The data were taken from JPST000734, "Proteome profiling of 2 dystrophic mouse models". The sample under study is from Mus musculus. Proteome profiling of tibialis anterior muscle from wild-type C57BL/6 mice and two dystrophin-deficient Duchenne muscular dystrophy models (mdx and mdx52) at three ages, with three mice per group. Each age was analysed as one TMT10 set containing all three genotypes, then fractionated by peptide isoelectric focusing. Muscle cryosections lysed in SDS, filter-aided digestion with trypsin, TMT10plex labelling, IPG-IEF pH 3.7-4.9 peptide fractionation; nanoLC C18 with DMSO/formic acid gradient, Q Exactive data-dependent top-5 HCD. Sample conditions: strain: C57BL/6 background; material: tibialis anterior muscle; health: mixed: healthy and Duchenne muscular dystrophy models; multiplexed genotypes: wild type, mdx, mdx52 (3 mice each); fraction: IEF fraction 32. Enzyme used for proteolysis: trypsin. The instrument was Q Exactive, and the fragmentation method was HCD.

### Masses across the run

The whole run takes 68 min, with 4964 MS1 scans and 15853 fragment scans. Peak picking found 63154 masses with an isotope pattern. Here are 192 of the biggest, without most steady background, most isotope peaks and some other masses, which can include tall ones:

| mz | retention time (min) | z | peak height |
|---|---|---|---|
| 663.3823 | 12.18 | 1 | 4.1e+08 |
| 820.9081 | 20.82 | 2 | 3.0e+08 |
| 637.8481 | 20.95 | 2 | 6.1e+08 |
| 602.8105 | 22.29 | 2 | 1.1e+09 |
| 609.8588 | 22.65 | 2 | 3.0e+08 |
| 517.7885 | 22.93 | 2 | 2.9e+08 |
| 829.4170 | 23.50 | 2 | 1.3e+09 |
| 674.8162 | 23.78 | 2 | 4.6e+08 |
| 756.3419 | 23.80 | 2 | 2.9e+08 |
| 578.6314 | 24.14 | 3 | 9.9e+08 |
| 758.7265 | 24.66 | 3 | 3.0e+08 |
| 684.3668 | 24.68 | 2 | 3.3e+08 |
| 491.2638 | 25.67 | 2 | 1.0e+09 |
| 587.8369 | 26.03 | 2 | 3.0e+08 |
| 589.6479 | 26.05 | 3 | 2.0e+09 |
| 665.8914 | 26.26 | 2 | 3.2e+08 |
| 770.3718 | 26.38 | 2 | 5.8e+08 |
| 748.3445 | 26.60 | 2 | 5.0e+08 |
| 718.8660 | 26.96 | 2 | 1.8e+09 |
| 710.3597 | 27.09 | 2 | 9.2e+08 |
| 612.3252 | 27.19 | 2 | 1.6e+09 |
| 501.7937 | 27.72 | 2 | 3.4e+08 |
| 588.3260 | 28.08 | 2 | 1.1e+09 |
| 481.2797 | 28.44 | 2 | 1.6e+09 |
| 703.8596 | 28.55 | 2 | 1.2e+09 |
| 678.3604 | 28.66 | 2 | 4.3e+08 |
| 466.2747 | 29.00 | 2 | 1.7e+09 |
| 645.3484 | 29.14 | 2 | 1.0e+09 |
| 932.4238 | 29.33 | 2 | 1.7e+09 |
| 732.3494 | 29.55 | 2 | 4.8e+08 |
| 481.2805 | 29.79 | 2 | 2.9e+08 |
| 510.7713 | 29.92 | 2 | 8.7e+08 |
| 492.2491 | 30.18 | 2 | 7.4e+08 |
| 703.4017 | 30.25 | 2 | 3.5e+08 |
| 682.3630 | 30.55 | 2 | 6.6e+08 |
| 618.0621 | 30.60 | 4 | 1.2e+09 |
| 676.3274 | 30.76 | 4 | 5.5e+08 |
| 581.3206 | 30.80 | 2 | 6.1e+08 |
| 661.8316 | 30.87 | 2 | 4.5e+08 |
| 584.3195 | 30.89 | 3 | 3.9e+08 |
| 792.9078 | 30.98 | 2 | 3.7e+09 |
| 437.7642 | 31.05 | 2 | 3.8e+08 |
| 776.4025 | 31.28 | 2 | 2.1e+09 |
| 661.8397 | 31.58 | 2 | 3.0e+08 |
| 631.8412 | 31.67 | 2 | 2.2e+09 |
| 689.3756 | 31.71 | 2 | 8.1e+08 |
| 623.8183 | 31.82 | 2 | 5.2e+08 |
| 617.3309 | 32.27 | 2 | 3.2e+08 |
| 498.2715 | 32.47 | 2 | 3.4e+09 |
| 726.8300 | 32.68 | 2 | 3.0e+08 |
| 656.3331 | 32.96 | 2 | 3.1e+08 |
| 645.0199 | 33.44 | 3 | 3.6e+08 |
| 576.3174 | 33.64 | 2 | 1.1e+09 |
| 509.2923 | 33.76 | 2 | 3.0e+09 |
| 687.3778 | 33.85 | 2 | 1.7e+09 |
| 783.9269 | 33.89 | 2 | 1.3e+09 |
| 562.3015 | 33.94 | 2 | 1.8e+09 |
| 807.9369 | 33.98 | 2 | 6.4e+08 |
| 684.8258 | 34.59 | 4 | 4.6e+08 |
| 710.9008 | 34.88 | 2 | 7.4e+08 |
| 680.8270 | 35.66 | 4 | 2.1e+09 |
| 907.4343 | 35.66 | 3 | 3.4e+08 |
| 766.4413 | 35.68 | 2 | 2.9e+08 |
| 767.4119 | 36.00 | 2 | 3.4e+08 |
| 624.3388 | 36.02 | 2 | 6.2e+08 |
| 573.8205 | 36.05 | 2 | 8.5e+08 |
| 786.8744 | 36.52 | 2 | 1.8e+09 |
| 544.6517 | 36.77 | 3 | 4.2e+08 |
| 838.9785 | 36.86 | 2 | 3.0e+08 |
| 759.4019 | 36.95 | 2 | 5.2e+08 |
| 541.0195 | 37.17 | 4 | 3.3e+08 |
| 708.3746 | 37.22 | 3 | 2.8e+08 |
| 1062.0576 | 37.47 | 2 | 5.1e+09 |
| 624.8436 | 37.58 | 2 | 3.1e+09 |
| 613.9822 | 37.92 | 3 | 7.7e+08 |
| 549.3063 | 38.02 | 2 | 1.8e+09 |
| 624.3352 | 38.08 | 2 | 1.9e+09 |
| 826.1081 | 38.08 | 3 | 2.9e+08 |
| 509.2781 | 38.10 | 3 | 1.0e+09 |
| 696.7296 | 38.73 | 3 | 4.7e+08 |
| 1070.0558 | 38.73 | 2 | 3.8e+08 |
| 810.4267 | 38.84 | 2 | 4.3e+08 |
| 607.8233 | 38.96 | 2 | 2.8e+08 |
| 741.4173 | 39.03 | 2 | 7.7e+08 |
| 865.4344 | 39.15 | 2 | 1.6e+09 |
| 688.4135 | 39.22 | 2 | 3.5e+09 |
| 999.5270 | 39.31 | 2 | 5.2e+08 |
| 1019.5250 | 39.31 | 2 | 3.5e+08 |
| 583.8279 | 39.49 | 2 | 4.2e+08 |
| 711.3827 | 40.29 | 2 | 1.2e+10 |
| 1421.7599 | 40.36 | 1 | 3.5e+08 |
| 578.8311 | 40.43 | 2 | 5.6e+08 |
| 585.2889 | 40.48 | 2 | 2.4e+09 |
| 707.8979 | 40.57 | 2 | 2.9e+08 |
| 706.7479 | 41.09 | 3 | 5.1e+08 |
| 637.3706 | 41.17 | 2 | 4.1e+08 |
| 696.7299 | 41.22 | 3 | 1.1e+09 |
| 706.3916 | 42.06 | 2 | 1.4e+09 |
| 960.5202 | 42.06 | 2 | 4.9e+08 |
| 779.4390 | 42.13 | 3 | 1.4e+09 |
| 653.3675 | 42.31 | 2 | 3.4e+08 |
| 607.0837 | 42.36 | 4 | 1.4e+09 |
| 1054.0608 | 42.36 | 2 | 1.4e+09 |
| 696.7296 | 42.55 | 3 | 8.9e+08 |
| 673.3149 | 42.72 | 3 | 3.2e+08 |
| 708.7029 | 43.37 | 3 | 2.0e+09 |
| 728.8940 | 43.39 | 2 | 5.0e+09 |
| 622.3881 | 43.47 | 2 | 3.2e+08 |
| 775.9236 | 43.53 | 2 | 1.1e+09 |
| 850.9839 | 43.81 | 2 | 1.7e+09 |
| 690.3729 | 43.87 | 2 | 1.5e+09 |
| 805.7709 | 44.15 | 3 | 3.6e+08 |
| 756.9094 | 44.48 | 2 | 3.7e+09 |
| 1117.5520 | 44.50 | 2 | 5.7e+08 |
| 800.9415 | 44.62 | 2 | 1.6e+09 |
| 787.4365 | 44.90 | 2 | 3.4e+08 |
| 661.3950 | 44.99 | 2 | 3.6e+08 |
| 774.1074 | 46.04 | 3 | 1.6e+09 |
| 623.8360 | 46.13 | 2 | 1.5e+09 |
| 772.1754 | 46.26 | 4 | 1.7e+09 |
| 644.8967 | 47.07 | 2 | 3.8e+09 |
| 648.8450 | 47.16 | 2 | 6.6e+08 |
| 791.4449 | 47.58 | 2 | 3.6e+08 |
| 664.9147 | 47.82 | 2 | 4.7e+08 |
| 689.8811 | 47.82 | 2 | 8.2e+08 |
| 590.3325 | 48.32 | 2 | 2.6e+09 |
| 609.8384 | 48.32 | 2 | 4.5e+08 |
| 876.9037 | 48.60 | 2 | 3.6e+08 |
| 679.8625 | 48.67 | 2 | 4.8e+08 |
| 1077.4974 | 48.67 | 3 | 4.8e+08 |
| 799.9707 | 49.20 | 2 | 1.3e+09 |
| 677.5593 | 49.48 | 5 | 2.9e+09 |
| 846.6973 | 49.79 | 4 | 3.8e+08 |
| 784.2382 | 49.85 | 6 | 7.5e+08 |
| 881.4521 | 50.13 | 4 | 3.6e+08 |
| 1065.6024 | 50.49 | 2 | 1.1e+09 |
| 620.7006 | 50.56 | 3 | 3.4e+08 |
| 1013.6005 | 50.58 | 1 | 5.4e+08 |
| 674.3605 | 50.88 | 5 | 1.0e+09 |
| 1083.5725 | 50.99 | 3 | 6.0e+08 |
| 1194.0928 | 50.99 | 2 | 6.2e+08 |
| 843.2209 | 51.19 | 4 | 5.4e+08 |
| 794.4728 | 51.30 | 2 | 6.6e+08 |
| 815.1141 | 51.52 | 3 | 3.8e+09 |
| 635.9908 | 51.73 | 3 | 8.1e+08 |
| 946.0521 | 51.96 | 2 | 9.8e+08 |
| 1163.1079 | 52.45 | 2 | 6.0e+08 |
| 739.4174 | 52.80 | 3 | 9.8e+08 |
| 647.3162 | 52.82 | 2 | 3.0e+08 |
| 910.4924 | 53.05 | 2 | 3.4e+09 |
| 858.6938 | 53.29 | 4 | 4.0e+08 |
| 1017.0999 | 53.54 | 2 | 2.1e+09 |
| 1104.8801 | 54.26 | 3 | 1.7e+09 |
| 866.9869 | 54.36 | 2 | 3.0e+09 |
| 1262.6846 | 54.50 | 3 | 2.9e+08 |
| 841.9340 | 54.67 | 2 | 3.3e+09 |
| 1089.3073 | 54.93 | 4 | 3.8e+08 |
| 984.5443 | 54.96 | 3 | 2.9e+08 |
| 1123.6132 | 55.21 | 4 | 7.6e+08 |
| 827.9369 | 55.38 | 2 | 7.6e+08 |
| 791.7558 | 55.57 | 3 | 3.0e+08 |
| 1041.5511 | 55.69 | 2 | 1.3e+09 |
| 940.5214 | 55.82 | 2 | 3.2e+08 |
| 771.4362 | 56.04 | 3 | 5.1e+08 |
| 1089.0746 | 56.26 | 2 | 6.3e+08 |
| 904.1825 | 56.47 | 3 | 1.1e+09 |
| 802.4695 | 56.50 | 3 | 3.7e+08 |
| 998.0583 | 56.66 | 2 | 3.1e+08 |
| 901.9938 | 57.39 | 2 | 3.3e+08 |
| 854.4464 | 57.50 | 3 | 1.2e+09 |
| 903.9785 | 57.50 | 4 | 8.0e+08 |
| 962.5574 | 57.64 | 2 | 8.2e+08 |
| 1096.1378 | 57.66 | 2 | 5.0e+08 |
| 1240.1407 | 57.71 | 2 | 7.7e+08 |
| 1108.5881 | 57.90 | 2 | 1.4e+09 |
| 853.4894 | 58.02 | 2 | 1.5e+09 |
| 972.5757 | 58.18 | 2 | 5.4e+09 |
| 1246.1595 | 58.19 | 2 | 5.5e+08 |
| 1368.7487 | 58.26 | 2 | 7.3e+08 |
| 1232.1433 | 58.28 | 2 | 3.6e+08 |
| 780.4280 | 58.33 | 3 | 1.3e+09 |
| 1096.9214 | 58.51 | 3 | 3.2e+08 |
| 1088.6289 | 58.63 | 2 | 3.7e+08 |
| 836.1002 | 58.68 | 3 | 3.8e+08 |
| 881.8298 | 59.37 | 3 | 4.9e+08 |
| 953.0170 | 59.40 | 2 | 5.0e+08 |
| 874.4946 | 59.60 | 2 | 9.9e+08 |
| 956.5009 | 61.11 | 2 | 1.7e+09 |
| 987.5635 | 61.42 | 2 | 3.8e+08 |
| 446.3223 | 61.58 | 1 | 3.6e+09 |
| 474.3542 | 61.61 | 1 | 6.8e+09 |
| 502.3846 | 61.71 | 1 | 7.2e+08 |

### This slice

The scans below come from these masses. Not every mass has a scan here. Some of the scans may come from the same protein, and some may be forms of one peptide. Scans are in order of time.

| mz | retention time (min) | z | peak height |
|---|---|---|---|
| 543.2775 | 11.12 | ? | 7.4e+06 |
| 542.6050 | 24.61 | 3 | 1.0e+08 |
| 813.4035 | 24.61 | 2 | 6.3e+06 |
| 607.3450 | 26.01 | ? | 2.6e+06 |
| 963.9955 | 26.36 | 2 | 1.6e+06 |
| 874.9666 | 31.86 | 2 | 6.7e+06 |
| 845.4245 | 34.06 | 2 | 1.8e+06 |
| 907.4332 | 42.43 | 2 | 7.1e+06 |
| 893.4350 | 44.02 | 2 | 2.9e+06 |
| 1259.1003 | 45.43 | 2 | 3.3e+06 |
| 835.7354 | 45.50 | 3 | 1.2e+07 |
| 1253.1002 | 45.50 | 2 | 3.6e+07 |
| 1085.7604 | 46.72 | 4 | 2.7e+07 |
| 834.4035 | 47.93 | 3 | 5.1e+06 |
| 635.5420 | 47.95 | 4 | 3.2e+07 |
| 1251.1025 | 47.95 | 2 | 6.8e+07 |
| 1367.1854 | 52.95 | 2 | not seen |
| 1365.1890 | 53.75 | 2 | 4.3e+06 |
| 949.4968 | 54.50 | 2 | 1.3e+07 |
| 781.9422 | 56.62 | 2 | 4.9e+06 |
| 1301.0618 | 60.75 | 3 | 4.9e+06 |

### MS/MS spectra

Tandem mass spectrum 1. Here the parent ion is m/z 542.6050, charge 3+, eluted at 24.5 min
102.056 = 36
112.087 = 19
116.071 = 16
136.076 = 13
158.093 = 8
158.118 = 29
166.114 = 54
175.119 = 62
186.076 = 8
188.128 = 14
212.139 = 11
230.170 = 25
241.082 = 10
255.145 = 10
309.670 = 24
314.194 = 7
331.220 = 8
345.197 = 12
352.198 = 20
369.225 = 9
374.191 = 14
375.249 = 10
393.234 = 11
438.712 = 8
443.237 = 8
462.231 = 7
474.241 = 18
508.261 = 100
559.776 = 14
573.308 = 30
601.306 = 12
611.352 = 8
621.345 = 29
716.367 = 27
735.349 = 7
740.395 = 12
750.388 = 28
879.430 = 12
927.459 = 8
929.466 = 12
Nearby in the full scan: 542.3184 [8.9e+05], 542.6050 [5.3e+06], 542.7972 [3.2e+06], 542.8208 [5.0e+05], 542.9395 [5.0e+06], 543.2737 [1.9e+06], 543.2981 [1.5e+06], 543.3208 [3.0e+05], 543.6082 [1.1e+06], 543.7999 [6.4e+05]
What it could be:
1. (+229.16)-YDIEEEGTERR [very high]
Ion assignments: y(1) at 175.119; y(2) at 331.220; y(2)(2+) at 166.114; y(5)(2+) at 309.670; y(6)(2+) at 374.191; y(7)(2+) at 438.712; y(9)(2+) at 559.776; b(1) at 393.234; b(2) at 508.261; b(3) at 621.345; b(4) at 750.388; b(5) at 879.430; y(1)-17 at 158.093; y(2)-17 at 314.194; y(3)-17 at 443.237; y(5)-17 at 601.306; imm(E) at 102.056; imm(R-17) at 112.087; imm(Y) at 136.076; intact tag at 230.170

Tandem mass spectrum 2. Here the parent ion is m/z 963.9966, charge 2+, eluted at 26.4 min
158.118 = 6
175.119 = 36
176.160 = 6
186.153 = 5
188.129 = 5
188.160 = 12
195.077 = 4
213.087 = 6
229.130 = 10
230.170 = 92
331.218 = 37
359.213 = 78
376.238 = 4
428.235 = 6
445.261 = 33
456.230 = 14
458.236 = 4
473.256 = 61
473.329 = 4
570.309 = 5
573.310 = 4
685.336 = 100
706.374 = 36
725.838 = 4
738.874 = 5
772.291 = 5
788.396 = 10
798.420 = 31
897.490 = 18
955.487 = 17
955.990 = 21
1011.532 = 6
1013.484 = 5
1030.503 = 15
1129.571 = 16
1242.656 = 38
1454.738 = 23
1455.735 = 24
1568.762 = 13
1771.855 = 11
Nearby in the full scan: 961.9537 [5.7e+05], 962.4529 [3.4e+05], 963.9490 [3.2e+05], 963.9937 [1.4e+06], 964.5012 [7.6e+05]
What it could be:
1. (+229.16)-ENPDIVNQSQQAQAR [very high]
Ion assignments: y(1) at 175.119; y(5) at 573.310; y(7) at 788.396; y(9) at 1030.503; y(10) at 1129.571; y(11) at 1242.656; y(13) at 1454.738; b(1) at 359.213; b(2) at 473.256; b(3) at 570.309; b(4) at 685.336; b(5) at 798.420; b(6) at 897.490; b(7) at 1011.532; y(2)-17 at 229.130; y(9)-17 at 1013.484; b(2)-17 at 456.230; a(1) at 331.218; p-17(2+) at 955.487; internal PD at 213.087; intact tag at 230.170; p-17(2+) 13C at 955.990; y(13) 13C at 1455.735

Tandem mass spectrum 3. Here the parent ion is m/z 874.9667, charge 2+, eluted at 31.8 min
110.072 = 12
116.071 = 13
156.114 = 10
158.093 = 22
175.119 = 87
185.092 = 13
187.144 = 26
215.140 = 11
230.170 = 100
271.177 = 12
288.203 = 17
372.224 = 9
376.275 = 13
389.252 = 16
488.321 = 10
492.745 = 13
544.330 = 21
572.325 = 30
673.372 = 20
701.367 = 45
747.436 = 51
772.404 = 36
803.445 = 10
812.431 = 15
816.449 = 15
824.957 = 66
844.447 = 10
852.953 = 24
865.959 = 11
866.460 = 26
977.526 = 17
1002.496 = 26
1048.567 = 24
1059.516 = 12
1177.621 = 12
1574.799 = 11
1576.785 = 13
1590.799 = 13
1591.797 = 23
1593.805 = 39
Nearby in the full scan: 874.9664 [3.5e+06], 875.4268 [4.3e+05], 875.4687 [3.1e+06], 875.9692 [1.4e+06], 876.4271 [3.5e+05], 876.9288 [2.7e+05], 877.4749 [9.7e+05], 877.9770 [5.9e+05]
What it could be:
1. (+229.16)-NK(+100.02)EATEGTTVTLR [high]
Ion assignments: y(1) at 175.119; y(2) at 288.203; y(3) at 389.252; y(4) at 488.321; y(7) at 747.436; y(9) at 977.526; y(10) at 1048.567; b(2) at 572.325; b(3) at 701.367; b(4) at 772.404; b(6) at 1002.496; b(7) at 1059.516; y(1)-17 at 158.093; y(2)-17 at 271.177; y(3)-17 at 372.224; b(6)-18(2+) at 492.745; a(2) at 544.330; a(3) at 673.372; p-18(2+) at 865.959; p-17(2+) at 866.460; internal TL-28 at 187.144; internal TL at 215.140; intact tag at 230.170

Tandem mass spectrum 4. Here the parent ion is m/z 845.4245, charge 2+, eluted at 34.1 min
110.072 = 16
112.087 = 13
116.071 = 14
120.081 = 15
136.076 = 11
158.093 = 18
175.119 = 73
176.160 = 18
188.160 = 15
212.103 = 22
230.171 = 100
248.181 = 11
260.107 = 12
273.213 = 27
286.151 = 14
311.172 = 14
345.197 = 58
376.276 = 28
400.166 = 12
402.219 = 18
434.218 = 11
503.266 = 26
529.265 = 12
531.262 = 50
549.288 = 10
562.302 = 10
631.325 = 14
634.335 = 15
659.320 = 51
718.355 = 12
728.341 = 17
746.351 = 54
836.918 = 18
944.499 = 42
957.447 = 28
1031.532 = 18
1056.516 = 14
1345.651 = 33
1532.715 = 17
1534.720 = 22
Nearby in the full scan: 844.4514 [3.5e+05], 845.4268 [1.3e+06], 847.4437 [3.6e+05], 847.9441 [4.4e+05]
What it could be:
1. (+229.16)-DGEQSPNVSLMQR [very high]
Ion assignments: y(1) at 175.119; y(3) at 434.218; y(5) at 634.335; y(8) at 944.499; y(9) at 1031.532; y(12) at 1345.651; b(1) at 345.197; b(2) at 402.219; b(3) at 531.262; b(4) at 659.320; b(5) at 746.351; b(7) at 957.447; b(8) at 1056.516; y(1)-17 at 158.093; y(2)-17 at 286.151; b(5)-18 at 728.341; a(3) at 503.266; a(4) at 631.325; a(5) at 718.355; p-17(2+) at 836.918; internal PN at 212.103; internal MQ at 260.107; internal PNV at 311.172; imm(R-17) at 112.087; intact tag at 230.171

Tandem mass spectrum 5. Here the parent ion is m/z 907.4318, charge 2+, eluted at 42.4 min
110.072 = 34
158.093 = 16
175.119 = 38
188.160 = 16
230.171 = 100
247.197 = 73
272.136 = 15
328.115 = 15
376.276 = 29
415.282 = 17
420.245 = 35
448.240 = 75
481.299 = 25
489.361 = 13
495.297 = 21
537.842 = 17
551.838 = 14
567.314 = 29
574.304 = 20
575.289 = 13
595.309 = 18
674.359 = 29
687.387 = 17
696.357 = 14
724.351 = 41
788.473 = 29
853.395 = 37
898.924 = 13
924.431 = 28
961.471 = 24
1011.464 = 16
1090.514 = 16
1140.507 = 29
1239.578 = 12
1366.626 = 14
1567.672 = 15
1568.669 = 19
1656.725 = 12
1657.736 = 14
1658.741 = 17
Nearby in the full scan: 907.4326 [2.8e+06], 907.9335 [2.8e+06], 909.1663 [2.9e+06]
What it could be:
1. (+229.16)-W(+31.99)FEEASEVAQSNR [high]
Ion assignments: y(1) at 175.119; y(5) at 575.289; y(6) at 674.359; y(9) at 961.471; y(10) at 1090.514; y(12) at 1366.626; b(1) at 448.240; b(2) at 595.309; b(3) at 724.351; b(4) at 853.395; b(5) at 924.431; b(6) at 1011.464; b(7) at 1140.507; b(8) at 1239.578; y(1)-17 at 158.093; y(2)-17 at 272.136; a(1) at 420.245; a(2) at 567.314; a(3) at 696.357; p-17(2+) at 898.924; intact tag at 230.171

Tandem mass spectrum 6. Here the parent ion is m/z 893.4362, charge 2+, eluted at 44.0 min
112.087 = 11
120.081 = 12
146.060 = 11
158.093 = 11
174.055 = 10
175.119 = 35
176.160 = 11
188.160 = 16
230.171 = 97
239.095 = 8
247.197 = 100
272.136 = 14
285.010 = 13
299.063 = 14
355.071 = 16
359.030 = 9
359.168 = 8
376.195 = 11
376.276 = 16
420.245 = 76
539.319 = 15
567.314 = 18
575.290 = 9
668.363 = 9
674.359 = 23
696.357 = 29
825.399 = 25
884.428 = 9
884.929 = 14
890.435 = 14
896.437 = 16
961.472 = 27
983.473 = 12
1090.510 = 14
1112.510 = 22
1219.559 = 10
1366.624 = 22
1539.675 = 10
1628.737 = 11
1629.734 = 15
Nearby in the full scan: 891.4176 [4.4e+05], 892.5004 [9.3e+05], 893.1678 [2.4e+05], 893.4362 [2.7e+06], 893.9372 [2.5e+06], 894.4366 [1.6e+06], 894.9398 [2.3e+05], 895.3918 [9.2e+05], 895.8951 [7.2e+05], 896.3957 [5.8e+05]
Against scan 5, this peptide measures about 27.99 Da lighter. Shared peaks include scan 5's y(1), y(5), y(6), y(9), y(10) and y(12). Moved by the same mass: scan 5's b(1) to 420.245, b(2) to 567.314, b(3) to 696.357, b(4) to 825.399, b(5) to 896.437.
What it could be:
1. (+229.16)-W(+3.99)FEEASEVAQSNR [high]
Ion assignments: y(1) at 175.119; y(3) at 376.195; y(5) at 575.290; y(6) at 674.359; y(8) at 890.435; y(9) at 961.472; y(10) at 1090.510; y(11) at 1219.559; y(12) at 1366.624; b(1) at 420.245; b(2) at 567.314; b(3) at 696.357; b(4) at 825.399; b(5) at 896.437; b(6) at 983.473; b(7) at 1112.510; y(1)-17 at 158.093; y(2)-17 at 272.136; y(3)-17 at 359.168; a(2) at 539.319; a(3) at 668.363; p-18(2+) at 884.428; p-17(2+) at 884.929; imm(R-17) at 112.087; imm(F) at 120.081; intact tag at 230.171

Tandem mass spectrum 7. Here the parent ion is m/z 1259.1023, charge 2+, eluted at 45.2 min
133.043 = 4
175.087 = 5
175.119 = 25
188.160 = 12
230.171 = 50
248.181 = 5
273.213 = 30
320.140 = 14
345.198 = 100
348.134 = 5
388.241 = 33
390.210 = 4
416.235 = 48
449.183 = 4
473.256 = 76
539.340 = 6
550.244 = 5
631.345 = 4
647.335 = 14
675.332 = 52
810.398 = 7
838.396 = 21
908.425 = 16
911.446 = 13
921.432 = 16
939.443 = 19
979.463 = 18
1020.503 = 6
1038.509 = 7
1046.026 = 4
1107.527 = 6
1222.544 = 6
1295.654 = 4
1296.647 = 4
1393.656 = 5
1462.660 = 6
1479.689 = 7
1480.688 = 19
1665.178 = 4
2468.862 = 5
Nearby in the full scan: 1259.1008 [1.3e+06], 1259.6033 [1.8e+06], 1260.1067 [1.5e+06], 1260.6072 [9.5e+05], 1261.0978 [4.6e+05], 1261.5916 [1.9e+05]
What it could be:
1. (+229.16)-DAGW(+15.99)YTVSAVNEAGVTTC(+57.02)NTR [high]
Ion assignments: y(1) at 175.119; y(3) at 390.210; y(4) at 550.244; y(8) at 908.425; y(9) at 979.463; y(11) at 1222.544; y(14) at 1479.689; b(1) at 345.198; b(2) at 416.235; b(3) at 473.256; b(4) at 675.332; b(5) at 838.396; b(6) at 939.443; b(7) at 1038.509; b(10) at 1295.654; y(14)-17 at 1462.660; b(6)-18 at 921.432; b(7)-18 at 1020.503; b(8)-18 at 1107.527; a(2) at 388.241; a(4) at 647.335; a(5) at 810.398; a(6) at 911.446; imm(C(cam)) at 133.043; intact tag at 230.171; b(10) 13C at 1296.647

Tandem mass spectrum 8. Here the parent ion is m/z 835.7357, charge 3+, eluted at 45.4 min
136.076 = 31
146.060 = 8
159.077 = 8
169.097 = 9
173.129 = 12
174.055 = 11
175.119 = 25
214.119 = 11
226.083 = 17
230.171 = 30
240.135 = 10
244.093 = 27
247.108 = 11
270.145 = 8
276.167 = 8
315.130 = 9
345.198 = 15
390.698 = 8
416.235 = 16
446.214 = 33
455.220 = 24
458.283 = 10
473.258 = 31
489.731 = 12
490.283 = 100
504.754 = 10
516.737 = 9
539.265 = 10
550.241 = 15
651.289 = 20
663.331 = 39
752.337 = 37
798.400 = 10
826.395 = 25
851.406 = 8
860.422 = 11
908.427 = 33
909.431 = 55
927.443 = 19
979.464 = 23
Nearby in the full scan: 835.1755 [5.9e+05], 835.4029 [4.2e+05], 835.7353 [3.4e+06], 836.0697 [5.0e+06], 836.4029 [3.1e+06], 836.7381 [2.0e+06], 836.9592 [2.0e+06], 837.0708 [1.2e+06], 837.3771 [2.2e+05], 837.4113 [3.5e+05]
Compared with scan 7, the neutral mass is about 12.00 Da lighter. Shared peaks include that scan's b(1), b(2), b(3), y(1), y(4), y(8) and y(9). Moved by the same mass: scan 7's b(4) to 663.331, b(5) to 826.395, b(6) to 927.443.
What it could be:
1. (+229.16)-DAGW(+3.99)YTVSAVNEAGVTTC(+57.02)NTR [high]
Ion assignments: y(1) at 175.119; y(2) at 276.167; y(4) at 550.241; y(5) at 651.289; y(6) at 752.337; y(7) at 851.406; y(8) at 908.427; y(9) at 979.464; b(1) at 345.198; b(2) at 416.235; b(3) at 473.258; b(4) at 663.331; b(5) at 826.395; b(6) at 927.443; b(6)-18 at 909.431; a(5) at 798.400; internal SA at 159.077; internal VN at 214.119; internal NE-18 at 226.083; internal NE at 244.093; internal NEA at 315.130; imm(Y) at 136.076; intact tag at 230.171

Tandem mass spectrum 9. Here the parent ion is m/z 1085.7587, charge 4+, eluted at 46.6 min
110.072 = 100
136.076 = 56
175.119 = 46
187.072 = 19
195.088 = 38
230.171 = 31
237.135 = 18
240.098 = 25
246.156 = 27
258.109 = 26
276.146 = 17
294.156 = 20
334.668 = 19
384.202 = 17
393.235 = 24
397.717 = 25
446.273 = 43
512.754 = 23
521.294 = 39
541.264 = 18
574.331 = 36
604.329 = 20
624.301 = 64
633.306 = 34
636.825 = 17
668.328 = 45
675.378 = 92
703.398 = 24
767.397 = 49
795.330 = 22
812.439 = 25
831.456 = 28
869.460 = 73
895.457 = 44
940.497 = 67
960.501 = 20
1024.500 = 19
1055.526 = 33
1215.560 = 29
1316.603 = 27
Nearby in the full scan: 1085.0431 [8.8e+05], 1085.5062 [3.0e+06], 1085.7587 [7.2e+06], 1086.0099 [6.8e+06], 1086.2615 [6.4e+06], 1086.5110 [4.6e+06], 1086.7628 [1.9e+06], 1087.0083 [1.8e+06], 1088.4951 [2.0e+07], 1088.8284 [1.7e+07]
What it could be:
1. (+229.16)-YQM(+15.99)VQEGTTAELLVHGVEQEDAGEYTC(+57.02)DAGHTQSIAR as its M+1 isotope [high]
Ion assignments: y(1) at 175.119; y(2) at 246.156; y(4) at 446.273; y(5) at 574.331; y(6) at 675.378; y(7) at 812.439; y(8) at 869.460; y(9) at 940.497; y(10) at 1055.526; y(11) at 1215.560; y(12) at 1316.603; b(1) at 393.235; b(2) at 521.294; b(3) at 668.328; b(4) at 767.397; b(5) at 895.457; b(6) at 1024.500; y(7)-18(2+) at 397.717; b(3)-64 at 604.329; b(4)-64 at 703.398; b(5)-64 at 831.456; b(6)-64 at 960.501; internal EG at 187.072; internal HG at 195.088; internal VH at 237.135; internal QE-18 at 240.098; internal QE at 258.109; internal VHG at 294.156; imm(H) at 110.072; imm(Y) at 136.076; intact tag at 230.171

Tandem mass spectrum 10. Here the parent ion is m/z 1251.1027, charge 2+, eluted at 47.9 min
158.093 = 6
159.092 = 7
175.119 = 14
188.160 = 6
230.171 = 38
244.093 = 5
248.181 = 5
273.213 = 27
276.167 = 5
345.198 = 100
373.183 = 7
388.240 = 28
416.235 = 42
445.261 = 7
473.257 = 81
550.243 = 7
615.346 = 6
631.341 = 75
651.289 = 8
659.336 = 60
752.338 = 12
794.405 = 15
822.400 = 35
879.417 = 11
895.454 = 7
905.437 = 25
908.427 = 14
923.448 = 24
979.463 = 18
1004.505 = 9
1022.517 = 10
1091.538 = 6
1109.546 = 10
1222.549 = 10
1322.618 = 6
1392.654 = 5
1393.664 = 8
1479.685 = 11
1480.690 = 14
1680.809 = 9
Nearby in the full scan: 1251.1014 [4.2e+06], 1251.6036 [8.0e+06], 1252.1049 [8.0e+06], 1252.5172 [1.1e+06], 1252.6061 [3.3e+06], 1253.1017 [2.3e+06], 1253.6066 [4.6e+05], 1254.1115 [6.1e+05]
Against scan 8, the neutral mass is about 3.99 Da lighter. Recurring here: scan 8's b(3), y(1), y(2), y(4), y(5), y(6), y(8) and y(9). Shifted by that mass: that scan's b(4) to 659.336, b(5) to 822.400, b(6) to 923.448.
What it could be:
1. (+229.16)-DAGWYTVSAVNEAGVTTC(+57.02)NTR [very high]
Ion assignments: y(1) at 175.119; y(2) at 276.167; y(4) at 550.243; y(5) at 651.289; y(6) at 752.338; y(8) at 908.427; y(9) at 979.463; y(11) at 1222.549; y(13) at 1392.654; y(14) at 1479.685; b(1) at 345.198; b(2) at 416.235; b(3) at 473.257; b(4) at 659.336; b(5) at 822.400; b(6) at 923.448; b(7) at 1022.517; b(8) at 1109.546; y(1)-17 at 158.093; y(3)-17 at 373.183; b(6)-18 at 905.437; b(7)-18 at 1004.505; b(8)-18 at 1091.538; a(2) at 388.240; a(3) at 445.261; a(4) at 631.341; a(5) at 794.405; a(6) at 895.454; internal NE at 244.093; imm(W) at 159.092; intact tag at 230.171; y(13) 13C at 1393.664; y(14) 13C at 1480.690

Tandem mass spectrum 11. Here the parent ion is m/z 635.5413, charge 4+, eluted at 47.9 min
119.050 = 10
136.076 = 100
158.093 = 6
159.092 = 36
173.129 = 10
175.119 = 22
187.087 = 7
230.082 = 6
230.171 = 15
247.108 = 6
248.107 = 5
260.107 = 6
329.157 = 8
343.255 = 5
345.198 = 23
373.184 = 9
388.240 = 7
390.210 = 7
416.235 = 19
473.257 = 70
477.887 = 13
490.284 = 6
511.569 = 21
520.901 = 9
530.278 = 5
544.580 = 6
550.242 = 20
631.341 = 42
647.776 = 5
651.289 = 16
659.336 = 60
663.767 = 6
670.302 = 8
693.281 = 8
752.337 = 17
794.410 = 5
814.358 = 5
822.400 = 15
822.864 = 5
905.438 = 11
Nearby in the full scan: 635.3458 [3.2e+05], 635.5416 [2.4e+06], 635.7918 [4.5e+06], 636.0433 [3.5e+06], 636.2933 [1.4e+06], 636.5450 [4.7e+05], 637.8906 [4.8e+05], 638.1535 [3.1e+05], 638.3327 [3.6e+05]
What it could be: no reliable match

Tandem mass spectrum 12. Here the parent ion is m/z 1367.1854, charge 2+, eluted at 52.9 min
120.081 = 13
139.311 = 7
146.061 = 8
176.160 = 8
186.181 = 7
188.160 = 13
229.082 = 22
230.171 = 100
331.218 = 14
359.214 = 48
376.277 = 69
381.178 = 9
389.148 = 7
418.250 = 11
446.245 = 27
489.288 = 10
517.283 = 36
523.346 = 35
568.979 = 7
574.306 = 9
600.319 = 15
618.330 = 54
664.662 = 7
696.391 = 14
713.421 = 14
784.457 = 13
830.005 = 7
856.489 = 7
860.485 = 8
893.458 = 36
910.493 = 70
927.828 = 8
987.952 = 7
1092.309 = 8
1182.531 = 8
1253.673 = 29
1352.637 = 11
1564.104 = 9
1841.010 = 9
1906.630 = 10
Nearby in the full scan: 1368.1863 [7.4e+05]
What it could be:
1. (+229.16)-ESATFQC(+57.02)EVAQPATEAAW(+3.99)FK(+229.16) [high]
Ion assignments: y(1) at 376.277; y(2) at 523.346; y(3) at 713.421; y(4) at 784.457; y(9) at 1253.673; b(1) at 359.214; b(2) at 446.245; b(3) at 517.283; b(4) at 618.330; b(6) at 893.458; b(8) at 1182.531; b(10) at 1352.637; y(3)-17 at 696.391; b(4)-18 at 600.319; a(1) at 331.218; a(2) at 418.250; a(3) at 489.288; internal C(+57.02)EV at 389.148; imm(F) at 120.081; intact tag at 230.171

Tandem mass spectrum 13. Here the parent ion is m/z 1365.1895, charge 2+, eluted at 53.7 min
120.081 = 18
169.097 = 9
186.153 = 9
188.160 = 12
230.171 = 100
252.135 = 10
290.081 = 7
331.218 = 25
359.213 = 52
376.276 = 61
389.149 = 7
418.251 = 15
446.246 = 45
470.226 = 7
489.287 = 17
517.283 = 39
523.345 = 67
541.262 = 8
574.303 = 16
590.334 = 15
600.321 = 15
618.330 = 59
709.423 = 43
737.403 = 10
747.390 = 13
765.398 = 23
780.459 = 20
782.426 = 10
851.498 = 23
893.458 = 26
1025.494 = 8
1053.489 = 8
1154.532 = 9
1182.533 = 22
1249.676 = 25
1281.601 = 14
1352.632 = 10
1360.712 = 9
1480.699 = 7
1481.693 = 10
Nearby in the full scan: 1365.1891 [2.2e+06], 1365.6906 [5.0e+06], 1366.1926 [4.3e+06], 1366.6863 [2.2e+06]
Compared with scan 12, this peptide measures about 3.99 Da lighter. Recurring here: scan 12's b(2), b(3), b(4), b(6), b(8), b(10), y(1) and y(2). Shifted by that mass: that scan's y(3) to 709.423, y(4) to 780.459, y(9) to 1249.676.
What it could be:
1. (+229.16)-ESATFQC(+57.02)EVAQPATEAAWFK(+229.16) [very high]
Ion assignments: y(1) at 376.276; y(2) at 523.345; y(3) at 709.423; y(4) at 780.459; y(5) at 851.498; y(9) at 1249.676; b(1) at 359.213; b(2) at 446.246; b(3) at 517.283; b(4) at 618.330; b(5) at 765.398; b(6) at 893.458; b(7) at 1053.489; b(8) at 1182.533; b(9) at 1281.601; b(10) at 1352.632; b(11) at 1480.699; y(10)-17 at 1360.712; b(4)-18 at 600.321; b(5)-18 at 747.390; a(1) at 331.218; a(2) at 418.251; a(3) at 489.287; a(4) at 590.334; a(5) at 737.403; a(7) at 1025.494; a(8) at 1154.532; internal PA at 169.097; internal C(+57.02)E at 290.081; internal C(+57.02)EV at 389.149; internal PATEA at 470.226; internal PATEAA at 541.262; imm(F) at 120.081; intact tag at 230.171; b(11) 13C at 1481.693

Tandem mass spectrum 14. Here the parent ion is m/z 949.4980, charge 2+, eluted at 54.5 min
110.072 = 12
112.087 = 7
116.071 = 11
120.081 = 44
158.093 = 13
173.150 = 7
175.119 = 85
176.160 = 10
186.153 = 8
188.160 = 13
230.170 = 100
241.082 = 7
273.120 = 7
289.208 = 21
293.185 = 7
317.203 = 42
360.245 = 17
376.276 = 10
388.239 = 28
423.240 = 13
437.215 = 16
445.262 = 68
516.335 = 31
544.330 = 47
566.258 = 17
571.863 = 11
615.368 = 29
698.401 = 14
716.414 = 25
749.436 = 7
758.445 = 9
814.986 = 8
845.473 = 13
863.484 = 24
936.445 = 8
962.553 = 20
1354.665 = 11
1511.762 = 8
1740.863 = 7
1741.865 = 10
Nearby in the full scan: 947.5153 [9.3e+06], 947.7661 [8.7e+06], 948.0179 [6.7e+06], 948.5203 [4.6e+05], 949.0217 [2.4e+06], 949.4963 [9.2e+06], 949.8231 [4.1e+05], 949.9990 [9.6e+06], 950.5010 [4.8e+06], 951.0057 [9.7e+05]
What it could be:
1. (+229.16)-SAGVATFVLQEEFDR [low]
2. (+229.16)-SAGVATFVIQEEFDR [low]
Leucine and isoleucine cannot be told apart here.
Ion assignments, taking the likeliest candidate: y(1) at 175.119; y(3) at 437.215; y(4) at 566.258; y(7) at 936.445; y(11) at 1354.665; b(1) at 317.203; b(2) at 388.239; b(3) at 445.262; b(4) at 544.330; b(5) at 615.368; b(6) at 716.414; b(7) at 863.484; b(8) at 962.553; y(1)-17 at 158.093; y(2)-17 at 273.120; b(6)-18 at 698.401; b(7)-18 at 845.473; a(1) at 289.208; a(2) at 360.245; a(4) at 516.335; imm(R-17) at 112.087; imm(F) at 120.081; intact tag at 230.170

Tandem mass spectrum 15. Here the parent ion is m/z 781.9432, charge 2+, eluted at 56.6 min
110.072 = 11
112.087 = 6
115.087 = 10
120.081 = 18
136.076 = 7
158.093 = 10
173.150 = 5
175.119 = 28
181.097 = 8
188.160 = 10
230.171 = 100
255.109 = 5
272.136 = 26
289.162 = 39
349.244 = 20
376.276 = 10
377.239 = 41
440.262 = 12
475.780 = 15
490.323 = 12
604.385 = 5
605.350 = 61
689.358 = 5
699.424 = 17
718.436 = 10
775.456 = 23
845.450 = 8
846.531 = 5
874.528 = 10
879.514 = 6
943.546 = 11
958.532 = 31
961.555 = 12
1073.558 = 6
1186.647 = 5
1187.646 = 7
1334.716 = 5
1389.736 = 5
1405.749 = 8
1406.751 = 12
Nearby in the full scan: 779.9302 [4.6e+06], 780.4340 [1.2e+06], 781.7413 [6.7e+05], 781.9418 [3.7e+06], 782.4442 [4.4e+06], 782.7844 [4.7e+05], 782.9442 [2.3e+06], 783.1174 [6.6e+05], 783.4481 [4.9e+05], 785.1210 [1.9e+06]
What it could be:
1. (+229.16)-FLDLGVSIAENR [very high]
Ion assignments: y(1) at 175.119; y(2) at 289.162; y(6) at 689.358; y(8) at 845.450; y(9) at 958.532; y(10) at 1073.558; y(11) at 1186.647; b(1) at 377.239; b(2) at 490.323; b(3) at 605.350; b(4) at 718.436; b(5) at 775.456; b(6) at 874.528; b(7) at 961.555; y(1)-17 at 158.093; y(2)-17 at 272.136; b(7)-18 at 943.546; a(1) at 349.244; a(6) at 846.531; imm(R-17) at 112.087; imm(F) at 120.081; intact tag at 230.171; y(11) 13C at 1187.646

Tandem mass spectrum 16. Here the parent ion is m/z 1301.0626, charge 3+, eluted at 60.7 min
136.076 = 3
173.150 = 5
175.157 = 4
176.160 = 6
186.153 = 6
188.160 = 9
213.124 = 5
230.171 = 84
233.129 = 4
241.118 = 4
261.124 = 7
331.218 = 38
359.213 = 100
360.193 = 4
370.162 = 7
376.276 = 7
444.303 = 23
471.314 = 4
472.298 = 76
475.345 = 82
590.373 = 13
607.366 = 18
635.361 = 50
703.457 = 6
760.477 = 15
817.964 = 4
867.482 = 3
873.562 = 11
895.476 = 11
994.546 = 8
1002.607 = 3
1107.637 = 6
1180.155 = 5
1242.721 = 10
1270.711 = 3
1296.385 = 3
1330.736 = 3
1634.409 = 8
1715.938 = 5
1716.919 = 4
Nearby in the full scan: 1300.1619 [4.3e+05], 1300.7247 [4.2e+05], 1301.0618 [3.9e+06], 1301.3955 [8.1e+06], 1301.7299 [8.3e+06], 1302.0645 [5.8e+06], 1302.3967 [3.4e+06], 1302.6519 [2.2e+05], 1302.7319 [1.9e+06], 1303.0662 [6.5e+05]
What it could be:
1. (+229.16)-EIYPYVIQELRPTLNELGISTPE(+14.02)ELGLDK(+229.16)V [very low]
Ion assignments: y(2) at 475.345; y(3) at 590.373; y(4) at 703.457; y(5) at 760.477; y(6) at 873.562; y(7) at 1002.607; y(9) at 1242.721; b(1) at 359.213; b(2) at 472.298; b(3) at 635.361; b(5) at 895.476; b(6) at 994.546; b(7) at 1107.637; b(20)-18(2+) at 1270.711; a(1) at 331.218; a(2) at 444.303; a(3) at 607.366; a(5) at 867.482; internal PE(+14.02)-28 at 213.124; internal YP-28 at 233.129; internal PE(+14.02) at 241.118; internal YP at 261.124; internal PYV at 360.193; internal PE(+14.02)E at 370.162; imm(Y) at 136.076; intact tag at 230.171

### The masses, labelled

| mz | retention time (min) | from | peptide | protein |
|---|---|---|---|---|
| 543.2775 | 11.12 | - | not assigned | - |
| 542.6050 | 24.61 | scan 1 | (+229.16)-YDIEEEGTERR | Obscn |
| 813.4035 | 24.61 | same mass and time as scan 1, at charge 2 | (+229.16)-YDIEEEGTERR | Obscn |
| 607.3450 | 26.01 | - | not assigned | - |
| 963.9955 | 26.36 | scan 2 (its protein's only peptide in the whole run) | (+229.16)-ENPDIVNQSQQAQAR | Arih2 (rests on one peptide) |
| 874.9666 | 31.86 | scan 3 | (+229.16)-NK(+100.02)EATEGTTVTLR | Obscn |
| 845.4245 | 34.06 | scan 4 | (+229.16)-DGEQSPNVSLMQR | Dcaf6 |
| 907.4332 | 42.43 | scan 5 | (+229.16)-W(+31.99)FEEASEVAQSNR | Dcaf6 |
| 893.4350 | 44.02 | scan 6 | (+229.16)-W(+3.99)FEEASEVAQSNR | Dcaf6 |
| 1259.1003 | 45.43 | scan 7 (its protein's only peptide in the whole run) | (+229.16)-DAGW(+15.99)YTVSAVNEAGVTTC(+57.02)NTR | Myot (rests on one peptide) |
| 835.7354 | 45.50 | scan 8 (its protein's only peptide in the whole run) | (+229.16)-DAGW(+3.99)YTVSAVNEAGVTTC(+57.02)NTR | Myot (rests on one peptide) |
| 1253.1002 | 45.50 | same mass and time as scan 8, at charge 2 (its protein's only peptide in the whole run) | (+229.16)-DAGW(+3.99)YTVSAVNEAGVTTC(+57.02)NTR | Myot (rests on one peptide) |
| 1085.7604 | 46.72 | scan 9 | (+229.16)-YQM(+15.99)VQEGTTAELLVHGVEQEDAGEYTC(+57.02)DAGHTQSIAR as its M+1 isotope | Obscn |
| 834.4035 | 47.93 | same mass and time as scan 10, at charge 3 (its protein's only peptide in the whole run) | (+229.16)-DAGWYTVSAVNEAGVTTC(+57.02)NTR | Myot (rests on one peptide) |
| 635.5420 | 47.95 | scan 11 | not assigned | - |
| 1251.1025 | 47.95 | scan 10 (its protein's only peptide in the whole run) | (+229.16)-DAGWYTVSAVNEAGVTTC(+57.02)NTR | Myot (rests on one peptide) |
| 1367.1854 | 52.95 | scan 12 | (+229.16)-ESATFQC(+57.02)EVAQPATEAAW(+3.99)FK(+229.16) | Obscn |
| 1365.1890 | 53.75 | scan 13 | (+229.16)-ESATFQC(+57.02)EVAQPATEAAWFK(+229.16) | Obscn |
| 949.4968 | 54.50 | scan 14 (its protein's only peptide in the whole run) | (+229.16)-SAGVATFVLQEEFDR (I or L uncertain) | Dpp8 (or a close relative) (rests on one peptide) |
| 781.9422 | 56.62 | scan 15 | (+229.16)-FLDLGVSIAENR | Rbck1 |
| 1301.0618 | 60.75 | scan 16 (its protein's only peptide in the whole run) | (+229.16)-EIYPYVIQELRPTLNELGISTPE(+14.02)ELGLDK(+229.16)V (only a guess) | Cox5a, if the peptide is right (rests on one peptide) |

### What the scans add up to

- Scans 1, 3, 9, 12 and 13: 4 peptides of Obscurin (Obscn, A2AAJ9). These scans cover residues 346-365, 376-386, 3714-3726 and 4969-5005 of its 8886 residues.
- Scans 4, 5 and 6: 2 peptides of DDB1- and CUL4-associated factor 6 (Dcaf6, Q9DC22). These scans cover residues 332-344 and 352-364 of its 876 residues.